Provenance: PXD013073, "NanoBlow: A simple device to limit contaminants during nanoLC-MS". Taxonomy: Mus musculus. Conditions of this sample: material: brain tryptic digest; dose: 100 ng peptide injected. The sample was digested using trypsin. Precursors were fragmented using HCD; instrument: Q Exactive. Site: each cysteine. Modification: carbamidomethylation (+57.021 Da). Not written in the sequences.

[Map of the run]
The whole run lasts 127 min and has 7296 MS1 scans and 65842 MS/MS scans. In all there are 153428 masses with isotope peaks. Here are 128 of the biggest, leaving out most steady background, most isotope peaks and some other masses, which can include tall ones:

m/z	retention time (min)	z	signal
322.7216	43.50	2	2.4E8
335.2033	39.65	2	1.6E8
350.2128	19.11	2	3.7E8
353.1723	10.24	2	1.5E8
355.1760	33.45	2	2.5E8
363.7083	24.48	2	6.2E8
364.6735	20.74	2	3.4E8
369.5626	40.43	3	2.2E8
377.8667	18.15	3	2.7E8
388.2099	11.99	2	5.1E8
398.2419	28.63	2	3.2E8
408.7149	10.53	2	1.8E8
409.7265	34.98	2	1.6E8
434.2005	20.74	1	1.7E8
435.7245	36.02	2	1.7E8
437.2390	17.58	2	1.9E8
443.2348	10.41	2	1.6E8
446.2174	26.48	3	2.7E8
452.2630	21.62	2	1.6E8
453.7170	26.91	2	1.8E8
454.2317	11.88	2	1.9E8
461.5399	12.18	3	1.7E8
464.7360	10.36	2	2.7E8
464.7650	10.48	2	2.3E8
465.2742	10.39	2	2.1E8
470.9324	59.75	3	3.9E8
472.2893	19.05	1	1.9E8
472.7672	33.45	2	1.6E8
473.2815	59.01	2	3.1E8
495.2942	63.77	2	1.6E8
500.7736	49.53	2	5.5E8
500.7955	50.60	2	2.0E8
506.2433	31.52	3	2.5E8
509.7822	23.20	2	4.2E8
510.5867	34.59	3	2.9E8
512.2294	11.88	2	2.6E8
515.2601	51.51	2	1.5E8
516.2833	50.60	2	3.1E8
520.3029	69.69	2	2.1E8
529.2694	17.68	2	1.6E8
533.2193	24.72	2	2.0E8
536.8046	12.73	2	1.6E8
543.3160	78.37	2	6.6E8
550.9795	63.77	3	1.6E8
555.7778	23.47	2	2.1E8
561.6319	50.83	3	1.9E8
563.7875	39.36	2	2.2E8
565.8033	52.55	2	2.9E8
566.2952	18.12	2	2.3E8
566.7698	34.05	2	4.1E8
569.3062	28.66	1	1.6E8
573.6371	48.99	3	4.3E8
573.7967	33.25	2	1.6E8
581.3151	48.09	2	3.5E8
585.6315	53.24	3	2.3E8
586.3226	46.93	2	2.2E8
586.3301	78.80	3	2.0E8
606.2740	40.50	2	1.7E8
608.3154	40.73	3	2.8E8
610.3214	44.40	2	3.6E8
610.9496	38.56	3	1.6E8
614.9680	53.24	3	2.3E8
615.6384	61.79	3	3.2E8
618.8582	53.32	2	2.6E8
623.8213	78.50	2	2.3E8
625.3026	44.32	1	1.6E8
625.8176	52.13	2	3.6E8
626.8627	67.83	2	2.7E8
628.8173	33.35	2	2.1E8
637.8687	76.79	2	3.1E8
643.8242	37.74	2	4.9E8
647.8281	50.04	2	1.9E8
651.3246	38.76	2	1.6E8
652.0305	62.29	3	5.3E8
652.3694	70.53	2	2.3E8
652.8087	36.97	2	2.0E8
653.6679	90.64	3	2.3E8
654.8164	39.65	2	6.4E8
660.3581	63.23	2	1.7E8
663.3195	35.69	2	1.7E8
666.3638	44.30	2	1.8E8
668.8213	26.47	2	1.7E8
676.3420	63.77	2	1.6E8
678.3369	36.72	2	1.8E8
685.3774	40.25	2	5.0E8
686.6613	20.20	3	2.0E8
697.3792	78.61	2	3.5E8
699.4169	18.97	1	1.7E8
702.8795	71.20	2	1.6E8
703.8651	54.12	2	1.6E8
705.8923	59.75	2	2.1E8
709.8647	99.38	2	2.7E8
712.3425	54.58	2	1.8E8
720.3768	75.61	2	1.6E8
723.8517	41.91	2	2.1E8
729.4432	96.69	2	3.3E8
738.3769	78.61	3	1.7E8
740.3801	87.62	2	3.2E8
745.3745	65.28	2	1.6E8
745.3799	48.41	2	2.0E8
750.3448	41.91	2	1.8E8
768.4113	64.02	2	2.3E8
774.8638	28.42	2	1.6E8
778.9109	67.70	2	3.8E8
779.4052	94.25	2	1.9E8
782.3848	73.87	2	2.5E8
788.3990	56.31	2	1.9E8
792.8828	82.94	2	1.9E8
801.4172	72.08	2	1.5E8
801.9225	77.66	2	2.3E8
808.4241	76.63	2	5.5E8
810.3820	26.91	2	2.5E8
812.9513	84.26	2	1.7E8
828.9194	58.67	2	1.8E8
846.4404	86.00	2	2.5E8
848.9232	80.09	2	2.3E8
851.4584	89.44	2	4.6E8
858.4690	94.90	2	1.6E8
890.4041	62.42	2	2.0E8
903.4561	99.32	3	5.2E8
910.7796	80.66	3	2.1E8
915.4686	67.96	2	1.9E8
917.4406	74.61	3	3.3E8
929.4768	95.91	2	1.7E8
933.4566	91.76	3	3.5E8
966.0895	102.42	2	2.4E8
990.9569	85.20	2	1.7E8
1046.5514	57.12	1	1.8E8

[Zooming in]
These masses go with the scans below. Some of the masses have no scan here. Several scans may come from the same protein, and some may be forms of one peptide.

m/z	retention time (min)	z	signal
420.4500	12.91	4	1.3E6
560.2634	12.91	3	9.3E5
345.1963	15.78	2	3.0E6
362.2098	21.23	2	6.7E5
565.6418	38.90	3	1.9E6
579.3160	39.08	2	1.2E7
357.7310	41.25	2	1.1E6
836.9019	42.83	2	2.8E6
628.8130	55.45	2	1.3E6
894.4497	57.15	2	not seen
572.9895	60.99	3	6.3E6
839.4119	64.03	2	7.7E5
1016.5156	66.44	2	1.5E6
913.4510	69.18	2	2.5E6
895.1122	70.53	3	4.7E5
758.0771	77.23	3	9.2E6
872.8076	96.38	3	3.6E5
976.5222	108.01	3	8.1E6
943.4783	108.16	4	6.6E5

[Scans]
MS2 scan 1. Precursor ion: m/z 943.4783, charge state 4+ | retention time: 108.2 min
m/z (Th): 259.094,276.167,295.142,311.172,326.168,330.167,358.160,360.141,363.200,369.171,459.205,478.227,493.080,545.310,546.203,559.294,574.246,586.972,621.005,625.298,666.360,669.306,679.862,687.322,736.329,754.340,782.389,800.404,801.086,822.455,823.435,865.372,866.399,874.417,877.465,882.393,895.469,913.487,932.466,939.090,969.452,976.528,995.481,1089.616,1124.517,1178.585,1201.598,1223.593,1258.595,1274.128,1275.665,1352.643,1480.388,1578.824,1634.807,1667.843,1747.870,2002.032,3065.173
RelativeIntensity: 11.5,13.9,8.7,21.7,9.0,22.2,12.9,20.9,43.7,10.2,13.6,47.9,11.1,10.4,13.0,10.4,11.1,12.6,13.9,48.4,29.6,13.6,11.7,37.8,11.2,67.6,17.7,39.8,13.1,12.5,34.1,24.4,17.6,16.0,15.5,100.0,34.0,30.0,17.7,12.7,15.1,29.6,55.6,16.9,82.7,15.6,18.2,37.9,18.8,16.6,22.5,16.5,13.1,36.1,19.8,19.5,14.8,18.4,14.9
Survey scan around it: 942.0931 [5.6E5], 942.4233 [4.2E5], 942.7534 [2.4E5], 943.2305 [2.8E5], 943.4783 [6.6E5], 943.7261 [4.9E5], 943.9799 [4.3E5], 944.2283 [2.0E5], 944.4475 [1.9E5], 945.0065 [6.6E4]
Explained peaks:
ion	m/z
y2	276.167
y3	363.200
y4	478.227
y5	625.298
y6	754.340
y7	882.393
y8	995.481
y9	1124.517
y10	1223.593
y11	1352.643
b3	330.167
b6	687.322
b7	800.404
b8	913.487
b14	1578.824
b16^2	895.469
b23^2	1274.128
b31^2	1747.870
y6-H2O	736.329
y7-NH3	865.372
b6-H2O	669.306
b7-H2O	782.389
int EE	259.094
int VPN	311.172
int LED	358.160
int ETE	360.141
int PSRPEV	666.360
Sequence: LSELEDLLPSRPEVPNVIGETEEVELQEFDSTR picked at isotope +1 (confidence 45%); or LSELEDLLPSRPEVPDVIGETEEVELQEFDSTR (confidence 40%)

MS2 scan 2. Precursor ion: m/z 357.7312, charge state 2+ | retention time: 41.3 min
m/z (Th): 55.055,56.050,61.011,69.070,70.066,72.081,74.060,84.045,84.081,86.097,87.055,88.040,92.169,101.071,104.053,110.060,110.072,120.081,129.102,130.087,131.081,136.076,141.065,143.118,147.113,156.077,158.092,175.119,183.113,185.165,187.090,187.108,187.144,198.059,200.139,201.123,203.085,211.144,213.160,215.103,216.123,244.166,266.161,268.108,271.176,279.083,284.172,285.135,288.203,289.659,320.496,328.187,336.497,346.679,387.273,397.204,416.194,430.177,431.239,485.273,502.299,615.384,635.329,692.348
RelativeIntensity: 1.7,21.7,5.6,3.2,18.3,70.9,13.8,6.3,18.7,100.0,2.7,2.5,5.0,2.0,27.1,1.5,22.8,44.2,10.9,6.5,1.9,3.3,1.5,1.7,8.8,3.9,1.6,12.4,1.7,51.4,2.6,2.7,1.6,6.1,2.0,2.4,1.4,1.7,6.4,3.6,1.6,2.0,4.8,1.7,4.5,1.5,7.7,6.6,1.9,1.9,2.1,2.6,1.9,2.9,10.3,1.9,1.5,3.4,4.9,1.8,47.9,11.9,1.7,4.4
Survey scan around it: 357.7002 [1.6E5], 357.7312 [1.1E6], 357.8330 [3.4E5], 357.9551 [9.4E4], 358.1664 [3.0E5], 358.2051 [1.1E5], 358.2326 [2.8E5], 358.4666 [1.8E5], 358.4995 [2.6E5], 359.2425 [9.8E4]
Explained peaks: none made
Sequence: none found

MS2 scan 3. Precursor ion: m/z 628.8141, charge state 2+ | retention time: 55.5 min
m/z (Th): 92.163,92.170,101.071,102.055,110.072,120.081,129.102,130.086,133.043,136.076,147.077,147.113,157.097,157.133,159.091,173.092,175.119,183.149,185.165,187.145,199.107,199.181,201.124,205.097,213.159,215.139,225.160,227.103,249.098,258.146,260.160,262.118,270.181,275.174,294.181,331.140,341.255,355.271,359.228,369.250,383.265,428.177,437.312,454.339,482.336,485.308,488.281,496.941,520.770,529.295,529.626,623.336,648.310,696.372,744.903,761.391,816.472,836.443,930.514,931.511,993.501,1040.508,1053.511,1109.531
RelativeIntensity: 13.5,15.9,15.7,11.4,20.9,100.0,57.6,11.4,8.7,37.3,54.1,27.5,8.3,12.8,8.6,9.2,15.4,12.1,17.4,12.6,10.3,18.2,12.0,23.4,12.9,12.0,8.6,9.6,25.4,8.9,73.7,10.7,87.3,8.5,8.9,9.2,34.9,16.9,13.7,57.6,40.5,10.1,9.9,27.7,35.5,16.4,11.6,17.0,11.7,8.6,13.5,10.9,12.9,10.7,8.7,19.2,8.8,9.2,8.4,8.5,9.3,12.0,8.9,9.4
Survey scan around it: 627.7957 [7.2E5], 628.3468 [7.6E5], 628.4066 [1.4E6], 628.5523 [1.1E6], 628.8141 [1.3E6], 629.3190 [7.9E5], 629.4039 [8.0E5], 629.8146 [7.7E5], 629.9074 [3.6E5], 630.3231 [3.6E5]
Explained peaks:
ion	m/z
y1	147.113
y2	275.174
y5	648.310
y6	761.391
y10	1109.531
b2	205.097
b3	262.118
y1-H2O	129.102
y1-NH3	130.086
y2-NH3	258.146
b4-H2O	331.140
Q immonium	101.071
F immonium	120.081
C(cam) immonium	133.043
Sequence: FGGSFLNCVQK (confidence 99%)

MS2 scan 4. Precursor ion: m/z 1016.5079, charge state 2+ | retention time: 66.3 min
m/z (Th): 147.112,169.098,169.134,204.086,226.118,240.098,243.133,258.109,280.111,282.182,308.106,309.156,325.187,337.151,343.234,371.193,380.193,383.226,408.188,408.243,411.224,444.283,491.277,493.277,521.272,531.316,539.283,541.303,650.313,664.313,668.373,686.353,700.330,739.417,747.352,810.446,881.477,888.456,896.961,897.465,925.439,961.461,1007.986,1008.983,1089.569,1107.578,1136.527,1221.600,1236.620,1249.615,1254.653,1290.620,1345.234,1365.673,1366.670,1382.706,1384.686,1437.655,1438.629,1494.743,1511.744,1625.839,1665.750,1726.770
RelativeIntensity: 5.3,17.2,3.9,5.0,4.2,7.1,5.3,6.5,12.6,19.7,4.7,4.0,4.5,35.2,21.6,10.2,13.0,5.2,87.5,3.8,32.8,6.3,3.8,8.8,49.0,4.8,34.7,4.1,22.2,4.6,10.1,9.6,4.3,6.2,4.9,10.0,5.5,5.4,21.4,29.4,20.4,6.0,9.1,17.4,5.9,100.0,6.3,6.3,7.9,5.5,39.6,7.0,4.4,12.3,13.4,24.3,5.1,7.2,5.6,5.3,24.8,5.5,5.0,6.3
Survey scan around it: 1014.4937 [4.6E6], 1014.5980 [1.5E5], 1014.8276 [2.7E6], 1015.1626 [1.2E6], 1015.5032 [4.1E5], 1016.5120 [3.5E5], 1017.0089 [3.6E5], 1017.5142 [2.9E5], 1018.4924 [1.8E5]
Explained peaks:
ion	m/z
y1	147.112
y3	343.234
y4	444.283
y5	531.316
y6	668.373
y7	739.417
y8	810.446
y9	881.477
y11	1107.578
y12	1254.653
y13	1382.706
y14	1511.744
y17^2	896.961
b2	240.098
b3	337.151
b4	408.188
b5	521.272
b6	650.313
b8	925.439
y11-H2O	1089.569
y13-NH3	1365.673
y17-NH3^2	888.456
a3	309.156
a4	380.193
a5	493.277
p-NH3^2	1007.986
int PA	169.098
int QP	226.118
int LE	243.133
int EQ	258.109
int PAL	282.182
int LEQ	371.193
int PALE	411.224
int PALEQ	539.283
int PALEQF	686.353
y17^2 M+1	897.465
y13-NH3 M+1	1366.670
Sequence: [Gln->pyro-Glu]-QQPALEQFPEAAAHSTPVK (confidence 99%)

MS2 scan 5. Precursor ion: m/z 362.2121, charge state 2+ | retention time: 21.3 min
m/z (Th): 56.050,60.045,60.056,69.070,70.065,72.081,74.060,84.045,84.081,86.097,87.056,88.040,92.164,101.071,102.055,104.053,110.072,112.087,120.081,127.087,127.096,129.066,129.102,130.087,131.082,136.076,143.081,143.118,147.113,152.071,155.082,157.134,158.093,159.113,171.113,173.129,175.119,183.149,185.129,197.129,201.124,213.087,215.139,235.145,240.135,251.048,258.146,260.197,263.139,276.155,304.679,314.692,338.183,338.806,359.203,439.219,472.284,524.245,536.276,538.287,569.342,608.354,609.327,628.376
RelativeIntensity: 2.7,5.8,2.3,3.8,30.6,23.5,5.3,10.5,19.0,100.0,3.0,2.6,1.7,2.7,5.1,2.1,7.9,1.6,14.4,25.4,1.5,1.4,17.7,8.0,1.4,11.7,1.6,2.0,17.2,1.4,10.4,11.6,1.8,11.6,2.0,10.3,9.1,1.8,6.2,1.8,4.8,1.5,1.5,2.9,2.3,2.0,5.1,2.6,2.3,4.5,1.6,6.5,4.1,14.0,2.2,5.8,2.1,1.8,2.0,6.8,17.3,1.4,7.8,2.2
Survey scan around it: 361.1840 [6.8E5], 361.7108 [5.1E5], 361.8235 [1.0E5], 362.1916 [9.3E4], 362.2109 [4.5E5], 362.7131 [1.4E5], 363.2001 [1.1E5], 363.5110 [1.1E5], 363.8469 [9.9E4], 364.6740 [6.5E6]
Explained peaks:
ion	m/z
y1	175.119
y3	359.203
y4	472.284
y5	569.342
b2	155.082
y1-NH3	158.093
a2	127.087
S immonium	60.045
P immonium	70.065
L/I immonium	86.097
R-NH3 immonium	112.087
Sequence: GPPLSPR (confidence 90%)

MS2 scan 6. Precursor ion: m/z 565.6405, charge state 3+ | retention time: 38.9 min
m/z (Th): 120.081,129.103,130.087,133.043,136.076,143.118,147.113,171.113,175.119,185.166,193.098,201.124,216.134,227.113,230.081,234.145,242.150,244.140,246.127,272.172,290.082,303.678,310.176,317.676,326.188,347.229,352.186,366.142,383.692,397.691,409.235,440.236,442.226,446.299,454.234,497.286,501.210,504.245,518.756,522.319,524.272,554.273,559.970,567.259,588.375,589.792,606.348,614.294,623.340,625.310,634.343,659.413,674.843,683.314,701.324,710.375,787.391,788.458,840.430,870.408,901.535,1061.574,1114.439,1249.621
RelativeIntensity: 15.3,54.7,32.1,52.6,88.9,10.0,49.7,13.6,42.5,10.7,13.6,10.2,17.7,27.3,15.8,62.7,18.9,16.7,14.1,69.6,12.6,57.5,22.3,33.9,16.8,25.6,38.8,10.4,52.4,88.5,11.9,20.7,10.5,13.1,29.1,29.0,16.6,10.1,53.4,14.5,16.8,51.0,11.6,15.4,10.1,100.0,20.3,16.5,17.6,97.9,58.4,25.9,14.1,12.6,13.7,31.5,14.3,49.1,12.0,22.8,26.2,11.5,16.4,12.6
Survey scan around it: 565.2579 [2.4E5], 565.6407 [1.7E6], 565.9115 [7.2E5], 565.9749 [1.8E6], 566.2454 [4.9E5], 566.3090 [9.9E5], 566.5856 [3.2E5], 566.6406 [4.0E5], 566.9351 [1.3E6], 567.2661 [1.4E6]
Explained peaks:
ion	m/z
y1	147.113
y2	234.145
y3	347.229
y4	446.299
y6	588.375
y7	659.413
y8	788.458
y9	901.535
y10	1061.574
b2	244.140
b5	497.286
b6	634.343
b6^2	317.676
b7^2	397.691
b8^2	454.234
b9^2	518.756
b10^2	554.273
b11^2	589.792
b12	1249.621
b12^2	625.310
b13^2	674.843
y1-H2O	129.103
y1-NH3	130.087
y2-H2O	216.134
b2-NH3	227.113
a6	606.348
p-NH3^3	559.970
int AV-CO	143.118
int AV	171.113
int LS	201.124
int AAV	242.150
C(cam) immonium	133.043
Sequence: SRPVGHCLEAAAVLSK (confidence 99%)

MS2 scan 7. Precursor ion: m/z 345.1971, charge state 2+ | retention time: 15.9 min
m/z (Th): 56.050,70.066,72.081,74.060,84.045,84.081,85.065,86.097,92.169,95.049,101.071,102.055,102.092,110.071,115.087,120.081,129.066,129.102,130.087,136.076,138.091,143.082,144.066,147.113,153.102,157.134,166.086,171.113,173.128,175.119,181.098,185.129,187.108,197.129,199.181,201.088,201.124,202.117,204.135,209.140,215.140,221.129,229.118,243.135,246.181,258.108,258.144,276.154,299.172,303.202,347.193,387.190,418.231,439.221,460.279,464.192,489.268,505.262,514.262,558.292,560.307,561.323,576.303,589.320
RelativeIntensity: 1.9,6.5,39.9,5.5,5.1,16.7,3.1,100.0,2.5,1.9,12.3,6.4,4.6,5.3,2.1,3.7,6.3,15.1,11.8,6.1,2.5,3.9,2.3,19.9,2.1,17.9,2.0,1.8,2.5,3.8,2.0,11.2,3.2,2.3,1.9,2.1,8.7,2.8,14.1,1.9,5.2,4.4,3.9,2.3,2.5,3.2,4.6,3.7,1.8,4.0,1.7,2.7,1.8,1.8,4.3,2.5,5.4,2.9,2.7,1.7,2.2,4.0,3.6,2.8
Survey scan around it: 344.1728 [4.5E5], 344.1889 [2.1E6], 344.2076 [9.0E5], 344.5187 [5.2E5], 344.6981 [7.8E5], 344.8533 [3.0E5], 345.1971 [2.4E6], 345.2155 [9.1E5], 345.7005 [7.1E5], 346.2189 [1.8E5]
Explained peaks:
ion	m/z
y1	147.113
y2	204.135
y3	303.202
y4	418.231
y5	489.268
b2	201.124
b4	387.190
y1-H2O	129.102
y1-NH3	130.087
y2-NH3	187.108
a2	173.128
V immonium	72.081
T immonium	74.060
K-NH3 immonium	84.081
Sequence: VTADVGK (confidence 98%)

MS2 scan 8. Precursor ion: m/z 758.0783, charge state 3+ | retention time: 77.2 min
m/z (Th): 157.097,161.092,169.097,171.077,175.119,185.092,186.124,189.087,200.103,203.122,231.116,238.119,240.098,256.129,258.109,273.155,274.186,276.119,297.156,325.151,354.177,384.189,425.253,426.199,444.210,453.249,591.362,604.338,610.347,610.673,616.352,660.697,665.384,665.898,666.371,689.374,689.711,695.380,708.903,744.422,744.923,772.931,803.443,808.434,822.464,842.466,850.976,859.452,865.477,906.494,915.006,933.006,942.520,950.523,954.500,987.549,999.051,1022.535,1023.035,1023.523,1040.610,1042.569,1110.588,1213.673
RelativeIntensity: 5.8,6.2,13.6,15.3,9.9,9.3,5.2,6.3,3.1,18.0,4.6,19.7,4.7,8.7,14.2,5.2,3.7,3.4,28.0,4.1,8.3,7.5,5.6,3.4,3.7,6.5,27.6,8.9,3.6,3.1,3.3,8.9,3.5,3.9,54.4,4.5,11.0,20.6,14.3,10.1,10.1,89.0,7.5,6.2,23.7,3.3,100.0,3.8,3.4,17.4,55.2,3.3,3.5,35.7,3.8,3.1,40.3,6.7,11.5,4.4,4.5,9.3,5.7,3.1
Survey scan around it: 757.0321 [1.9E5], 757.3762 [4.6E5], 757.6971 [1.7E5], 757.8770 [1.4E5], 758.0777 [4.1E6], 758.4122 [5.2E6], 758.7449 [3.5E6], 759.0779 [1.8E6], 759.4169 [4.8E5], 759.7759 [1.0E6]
Explained peaks:
ion	m/z
y1	175.119
y2	274.186
y5	591.362
y7	803.443
y12^2	665.384
y13^2	708.903
y14^2	744.422
y15^2	772.931
y16^2	822.464
y17^2	850.976
y18^2	915.006
y19^2	950.523
y20^2	999.051
y20^3	666.371
y21^2	1042.569
y21^3	695.380
b2	189.087
b3	276.119
b5	444.210
y8-NH3	942.520
y11-NH3	1213.673
y17-NH3^2	842.466
y18-NH3^2	906.494
b2-H2O	171.077
b3-H2O	258.109
b5-H2O	426.199
a2	161.092
int GV	157.097
int PA	169.097
int SP	185.092
int AQ	200.103
int SPA-H2O	238.119
int SPA	256.129
int PAQ	297.156
int PAQG	354.177
int SPAQ	384.189
int PAQGV	453.249
y14^2 M+1	744.923
Sequence: TSSPAQGVGASVSALRPDLGFVR (confidence 99%)

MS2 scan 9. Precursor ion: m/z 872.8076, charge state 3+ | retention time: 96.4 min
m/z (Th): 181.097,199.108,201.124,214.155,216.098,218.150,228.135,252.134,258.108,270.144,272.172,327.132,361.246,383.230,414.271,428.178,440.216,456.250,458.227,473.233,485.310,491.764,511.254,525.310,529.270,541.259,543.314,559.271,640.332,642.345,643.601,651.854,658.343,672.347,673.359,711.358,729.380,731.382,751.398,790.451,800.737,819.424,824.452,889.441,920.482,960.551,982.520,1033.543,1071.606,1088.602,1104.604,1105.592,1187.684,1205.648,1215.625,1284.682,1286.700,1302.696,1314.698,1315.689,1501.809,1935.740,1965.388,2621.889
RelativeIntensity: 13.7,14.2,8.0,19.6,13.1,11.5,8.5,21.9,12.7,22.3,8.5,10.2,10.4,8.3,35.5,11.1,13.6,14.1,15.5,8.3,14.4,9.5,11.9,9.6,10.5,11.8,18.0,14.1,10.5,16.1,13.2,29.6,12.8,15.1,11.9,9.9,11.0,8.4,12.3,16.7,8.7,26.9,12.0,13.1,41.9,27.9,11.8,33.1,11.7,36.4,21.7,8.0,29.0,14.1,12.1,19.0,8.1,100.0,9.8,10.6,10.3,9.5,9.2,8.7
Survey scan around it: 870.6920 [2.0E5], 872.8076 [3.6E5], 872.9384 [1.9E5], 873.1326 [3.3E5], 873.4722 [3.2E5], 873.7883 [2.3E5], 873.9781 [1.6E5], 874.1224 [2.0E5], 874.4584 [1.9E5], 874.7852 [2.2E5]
Explained peaks:
ion	m/z
y2	218.150
y4	414.271
y5	543.314
y6	672.347
y7	819.424
y8	920.482
y9	1033.543
y10	1104.604
y11	1205.648
y12	1302.696
y12^2	651.854
b2	201.124
b5	458.227
b7	642.345
b8	729.380
b13	1215.625
b14	1314.698
y5-H2O	525.310
y12-H2O	1284.682
b5-H2O	440.216
b8-H2O	711.358
b9-H2O	824.452
b11-H2O	982.520
a14	1286.700
int PT-H2O	181.097
int PT	199.108
int SQ	216.098
int QV	228.135
int PTA-H2O	252.134
int AGE	258.108
int PTA	270.144
int PTAL	383.230
Sequence: LSAGELASLSASQVPTALTFEEPVAK (confidence 98%)

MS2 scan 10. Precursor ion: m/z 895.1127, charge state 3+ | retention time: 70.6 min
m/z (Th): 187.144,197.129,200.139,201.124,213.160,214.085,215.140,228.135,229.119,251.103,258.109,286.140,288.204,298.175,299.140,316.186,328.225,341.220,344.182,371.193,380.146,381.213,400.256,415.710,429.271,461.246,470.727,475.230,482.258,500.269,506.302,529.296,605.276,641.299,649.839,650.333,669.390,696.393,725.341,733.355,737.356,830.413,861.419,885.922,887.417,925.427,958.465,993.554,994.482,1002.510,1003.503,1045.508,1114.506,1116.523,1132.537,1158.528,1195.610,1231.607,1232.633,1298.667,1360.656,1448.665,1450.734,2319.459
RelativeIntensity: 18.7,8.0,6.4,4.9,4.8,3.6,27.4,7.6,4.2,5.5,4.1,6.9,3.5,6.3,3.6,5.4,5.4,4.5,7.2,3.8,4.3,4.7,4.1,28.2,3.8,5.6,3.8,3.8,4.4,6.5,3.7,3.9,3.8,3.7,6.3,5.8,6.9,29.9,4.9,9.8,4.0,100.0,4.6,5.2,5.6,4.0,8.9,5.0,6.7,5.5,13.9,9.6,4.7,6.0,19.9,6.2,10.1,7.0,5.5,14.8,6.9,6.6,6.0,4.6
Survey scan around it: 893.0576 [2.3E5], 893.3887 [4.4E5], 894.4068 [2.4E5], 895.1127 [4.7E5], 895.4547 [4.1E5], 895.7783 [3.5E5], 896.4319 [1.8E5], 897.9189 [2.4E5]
Explained peaks:
ion	m/z
y4	461.246
y7	733.355
y8	830.413
y8^2	415.710
y9	958.465
y10	1045.508
y11	1132.537
y20^2	994.482
b2	215.140
b3	328.225
b5	500.269
b7	696.393
b10	993.554
b12	1195.610
b15	1450.734
y9-H2O^2	470.727
y11-H2O	1114.506
b2-H2O	197.129
b5-H2O	482.258
a2	187.144
int SL	201.124
int LGD	286.140
int PSL	298.175
int PVPS	381.213
Sequence: TLLGDPVPSLSDPASTSSQPGSQSQAR (confidence 99%)

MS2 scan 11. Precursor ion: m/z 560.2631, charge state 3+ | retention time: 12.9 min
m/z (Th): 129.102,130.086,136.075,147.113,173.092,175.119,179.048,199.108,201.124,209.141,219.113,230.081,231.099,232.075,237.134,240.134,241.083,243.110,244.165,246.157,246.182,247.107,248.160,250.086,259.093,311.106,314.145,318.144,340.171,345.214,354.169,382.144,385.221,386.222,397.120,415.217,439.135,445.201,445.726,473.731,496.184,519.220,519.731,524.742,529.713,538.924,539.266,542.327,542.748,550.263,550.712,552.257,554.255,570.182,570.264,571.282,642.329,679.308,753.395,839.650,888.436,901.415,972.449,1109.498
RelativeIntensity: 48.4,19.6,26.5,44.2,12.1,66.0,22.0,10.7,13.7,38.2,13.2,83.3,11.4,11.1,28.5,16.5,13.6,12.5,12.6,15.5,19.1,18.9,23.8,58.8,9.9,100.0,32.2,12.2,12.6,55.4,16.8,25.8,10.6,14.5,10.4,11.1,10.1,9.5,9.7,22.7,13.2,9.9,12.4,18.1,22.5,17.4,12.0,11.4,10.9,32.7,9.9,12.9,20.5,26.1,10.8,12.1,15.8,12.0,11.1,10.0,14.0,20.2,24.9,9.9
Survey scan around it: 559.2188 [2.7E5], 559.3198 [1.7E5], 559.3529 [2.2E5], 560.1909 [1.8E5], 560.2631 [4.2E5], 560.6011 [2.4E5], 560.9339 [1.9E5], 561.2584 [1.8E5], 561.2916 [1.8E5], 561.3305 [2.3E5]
Explained peaks:
ion	m/z
y1	175.119
y2	246.157
y6	642.329
y9	901.415
y10	972.449
y11	1109.498
b2	237.134
b5	570.264
b6^2	354.169
b10^2	519.220
b5-H2O	552.257
a2	209.141
p-H2O^3	554.255
Sequence: HVM[Oxidation]SVHASGDASHTAR (confidence 90%)

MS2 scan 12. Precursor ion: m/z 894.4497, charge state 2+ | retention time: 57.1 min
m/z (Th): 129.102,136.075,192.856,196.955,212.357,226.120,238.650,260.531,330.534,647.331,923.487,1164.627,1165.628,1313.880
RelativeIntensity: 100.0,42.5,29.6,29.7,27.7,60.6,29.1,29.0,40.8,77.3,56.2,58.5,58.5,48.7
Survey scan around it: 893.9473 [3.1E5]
Explained peaks:
ion	m/z
y5	647.331
y1-H2O	129.102
Sequence: KLSSTLSDGDHKEENK (confidence 60%)

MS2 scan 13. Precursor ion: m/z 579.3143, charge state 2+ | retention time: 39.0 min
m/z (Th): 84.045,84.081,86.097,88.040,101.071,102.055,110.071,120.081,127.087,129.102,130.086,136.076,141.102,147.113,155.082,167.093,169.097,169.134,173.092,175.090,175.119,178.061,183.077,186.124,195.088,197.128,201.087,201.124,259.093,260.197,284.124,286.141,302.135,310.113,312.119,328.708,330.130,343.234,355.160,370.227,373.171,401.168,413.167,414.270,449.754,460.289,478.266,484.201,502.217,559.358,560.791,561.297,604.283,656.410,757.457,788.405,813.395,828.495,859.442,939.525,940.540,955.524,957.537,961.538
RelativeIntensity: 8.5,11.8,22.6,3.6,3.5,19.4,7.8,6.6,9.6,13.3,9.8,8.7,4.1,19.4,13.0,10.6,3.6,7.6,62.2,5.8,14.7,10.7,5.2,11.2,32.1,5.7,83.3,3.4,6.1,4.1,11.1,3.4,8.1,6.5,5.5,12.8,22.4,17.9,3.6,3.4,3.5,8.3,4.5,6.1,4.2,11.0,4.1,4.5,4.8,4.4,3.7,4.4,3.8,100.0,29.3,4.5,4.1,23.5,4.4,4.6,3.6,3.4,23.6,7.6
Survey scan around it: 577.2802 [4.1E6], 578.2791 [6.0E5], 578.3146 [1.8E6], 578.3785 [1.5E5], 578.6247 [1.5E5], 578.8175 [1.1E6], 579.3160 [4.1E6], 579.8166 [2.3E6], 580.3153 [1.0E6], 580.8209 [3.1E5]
Explained peaks:
ion	m/z
y1	175.119
y4	460.289
y5	559.358
y6	656.410
y6^2	328.708
y7	757.457
y8	828.495
y9	957.537
b2	201.087
b3	330.130
b4	401.168
b5	502.217
y7-H2O^2	370.227
y9-H2O	939.525
b2-H2O	183.077
b3-H2O	312.119
b5-H2O	484.201
a2	173.092
a3	302.135
a4	373.171
int PV-CO	169.134
int PV	197.128
int VT	201.124
int EE	259.093
E-H2O immonium	84.045
L/I immonium	86.097
E immonium	102.055
Sequence: AEEATPVTALR (confidence 99%)

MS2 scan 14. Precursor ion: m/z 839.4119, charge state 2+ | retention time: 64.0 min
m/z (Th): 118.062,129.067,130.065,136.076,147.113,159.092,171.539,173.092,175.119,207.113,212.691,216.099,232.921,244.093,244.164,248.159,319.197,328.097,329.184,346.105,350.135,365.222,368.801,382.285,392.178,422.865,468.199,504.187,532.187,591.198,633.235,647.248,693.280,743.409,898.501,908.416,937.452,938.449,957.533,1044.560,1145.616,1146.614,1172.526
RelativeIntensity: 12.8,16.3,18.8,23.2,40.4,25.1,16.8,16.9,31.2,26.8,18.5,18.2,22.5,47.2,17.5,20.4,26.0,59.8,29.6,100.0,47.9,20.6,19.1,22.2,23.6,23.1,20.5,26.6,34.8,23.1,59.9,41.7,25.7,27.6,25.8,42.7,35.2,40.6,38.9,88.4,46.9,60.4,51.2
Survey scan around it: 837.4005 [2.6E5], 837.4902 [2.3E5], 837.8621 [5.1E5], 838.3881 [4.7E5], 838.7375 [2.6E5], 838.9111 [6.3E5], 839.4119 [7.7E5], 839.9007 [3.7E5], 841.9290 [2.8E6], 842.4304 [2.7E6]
Explained peaks:
ion	m/z
y1	147.113
y2	248.159
y3	319.197
y7	743.409
y9	957.533
y10	1044.560
y11	1145.616
b2	216.099
W immonium	159.092
y11 M+1	1146.614
Sequence: QSMWTSTISSHLATK (confidence 90%)

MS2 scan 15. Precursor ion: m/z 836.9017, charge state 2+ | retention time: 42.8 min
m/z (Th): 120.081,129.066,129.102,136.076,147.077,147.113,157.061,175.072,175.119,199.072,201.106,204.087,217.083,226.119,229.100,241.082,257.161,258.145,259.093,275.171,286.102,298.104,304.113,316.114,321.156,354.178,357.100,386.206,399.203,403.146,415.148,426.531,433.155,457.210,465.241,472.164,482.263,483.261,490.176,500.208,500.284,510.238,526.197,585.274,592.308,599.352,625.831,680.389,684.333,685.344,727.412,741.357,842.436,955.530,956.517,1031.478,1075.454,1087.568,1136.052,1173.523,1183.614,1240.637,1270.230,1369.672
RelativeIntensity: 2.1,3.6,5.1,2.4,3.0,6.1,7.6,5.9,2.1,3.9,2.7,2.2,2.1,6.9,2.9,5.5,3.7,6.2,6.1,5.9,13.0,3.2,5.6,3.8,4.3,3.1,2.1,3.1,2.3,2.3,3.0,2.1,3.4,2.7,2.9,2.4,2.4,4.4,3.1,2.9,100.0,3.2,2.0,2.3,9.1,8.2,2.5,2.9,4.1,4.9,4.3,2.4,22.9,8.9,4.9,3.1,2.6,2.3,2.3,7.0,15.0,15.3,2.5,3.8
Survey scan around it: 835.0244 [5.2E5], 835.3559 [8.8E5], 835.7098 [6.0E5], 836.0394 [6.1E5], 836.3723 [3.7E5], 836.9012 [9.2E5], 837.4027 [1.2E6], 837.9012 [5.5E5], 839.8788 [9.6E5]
Explained peaks:
ion	m/z
y1	147.113
y2	275.171
y4	500.284
y5	599.352
y6	727.412
y7	842.436
y8	955.530
y10	1183.614
y10^2	592.308
y11	1240.637
y12	1369.672
y12^2	685.344
b2	175.072
b3	304.113
b4	433.155
b5	490.176
b11	1173.523
y1-H2O	129.102
y2-H2O	257.161
y2-NH3	258.145
y3-NH3	386.206
y4-NH3	483.261
y13-NH3^2	741.357
b2-H2O	157.061
b3-H2O	286.102
b4-H2O	415.148
b5-H2O	472.164
a2	147.077
int SE-H2O	199.072
int PM-CO	201.106
int SE	217.083
int PQ	226.119
int PM	229.100
int EE-H2O	241.082
int EE	259.093
int EEG-H2O	298.104
int EEG	316.114
int PQQ	354.178
int SEEG	403.146
int PMLD	457.210
int PMLDQ	585.274
Sequence: SSEEGPMLDQVPQQK (confidence 99%)

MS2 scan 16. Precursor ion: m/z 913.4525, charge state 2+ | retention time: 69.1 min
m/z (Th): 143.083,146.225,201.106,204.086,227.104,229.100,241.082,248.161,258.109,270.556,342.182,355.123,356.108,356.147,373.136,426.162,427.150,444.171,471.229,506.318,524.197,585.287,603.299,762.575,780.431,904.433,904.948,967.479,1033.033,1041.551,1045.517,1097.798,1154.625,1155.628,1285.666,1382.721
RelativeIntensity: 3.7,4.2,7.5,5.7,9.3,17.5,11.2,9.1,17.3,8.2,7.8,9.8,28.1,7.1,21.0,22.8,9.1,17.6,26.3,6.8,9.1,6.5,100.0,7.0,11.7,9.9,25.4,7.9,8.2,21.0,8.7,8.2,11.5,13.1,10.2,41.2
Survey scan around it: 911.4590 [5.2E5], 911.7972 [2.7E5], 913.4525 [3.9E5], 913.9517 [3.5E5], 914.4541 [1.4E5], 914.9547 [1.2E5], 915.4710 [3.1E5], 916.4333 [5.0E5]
Explained peaks:
ion	m/z
y2	248.161
y5	603.299
y9	1041.551
y10	1154.625
y11	1285.666
y12	1382.721
b2	258.109
b3	373.136
b4	444.171
y5-H2O	585.287
b2-NH3	241.082
b3-H2O	355.123
b3-NH3	356.108
b4-H2O	426.162
b4-NH3	427.150
b5-NH3	524.197
p-H2O^2	904.433
p-NH3^2	904.948
int PM-CO	201.106
int EP	227.104
int PM	229.100
int PMI	342.182
int PEE	356.147
int PMIE	471.229
y10 M+1	1155.628
Sequence: QEDAPMIEPLVPEETK (confidence 99%)

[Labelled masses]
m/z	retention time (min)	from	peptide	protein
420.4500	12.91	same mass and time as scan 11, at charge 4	HVM[Oxidation]SVHASGDASHTAR	Epb41l3
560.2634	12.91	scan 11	HVM[Oxidation]SVHASGDASHTAR	Epb41l3
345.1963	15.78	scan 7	VTADVGK	Qdpr
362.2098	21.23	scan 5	GPPLSPR	QNG1
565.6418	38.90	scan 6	SRPVGHCLEAAAVLSK	Pdhb
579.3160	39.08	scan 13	AEEATPVTALR	Epb41l3
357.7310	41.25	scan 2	unknown	-
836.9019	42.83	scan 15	SSEEGPMLDQVPQQK	Map4
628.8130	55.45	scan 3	FGGSFLNCVQK	QNG1
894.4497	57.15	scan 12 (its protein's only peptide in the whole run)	KLSSTLSDGDHKEENK (uncertain)	Ttll8, if the peptide is right (rests on one peptide)
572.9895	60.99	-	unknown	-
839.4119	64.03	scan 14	QSMWTSTISSHLATK	Qdpr
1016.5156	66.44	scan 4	[Gln->pyro-Glu]-QQPALEQFPEAAAHSTPVK	Epb41l3
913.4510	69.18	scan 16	QEDAPMIEPLVPEETK	Epb41l3
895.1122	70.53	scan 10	TLLGDPVPSLSDPASTSSQPGSQSQAR	Agfg2
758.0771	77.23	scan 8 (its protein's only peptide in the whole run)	TSSPAQGVGASVSALRPDLGFVR	Pllp (rests on one peptide)
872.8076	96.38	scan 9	LSAGELASLSASQVPTALTFEEPVAK	Map4
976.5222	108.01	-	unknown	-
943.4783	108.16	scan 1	LSELEDLLPSRPEVPNVIGETEEVELQEFDSTR picked at isotope +1 (only a guess)	Dnaja2, if the peptide is right

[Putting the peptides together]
- Scans 3 and 5: 2 peptides of Queuosine 5'-phosphate N-glycosylase/hydrolase (QNG1, G3X8U3). These scans cover residues 2-8 and 161-171 of its 338 residues.
- Scans 4, 11, 13 and 16: 4 peptides of Band 4.1-like protein 3 (Epb41l3, Q9WV92). These scans cover residues 49-67, 514-524, 609-624 and 701-716 of its 929 residues.
- Scans 7 and 14: 2 peptides of Dihydropteridine reductase (Qdpr, Q8BVI4). These scans cover residues 64-70 and 107-121 of its 241 residues.
- Scans 9 and 15: 2 peptides of Microtubule-associated protein (Map4, E9PZ43). These scans cover residues 276-290 and 365-390 of its 933 residues.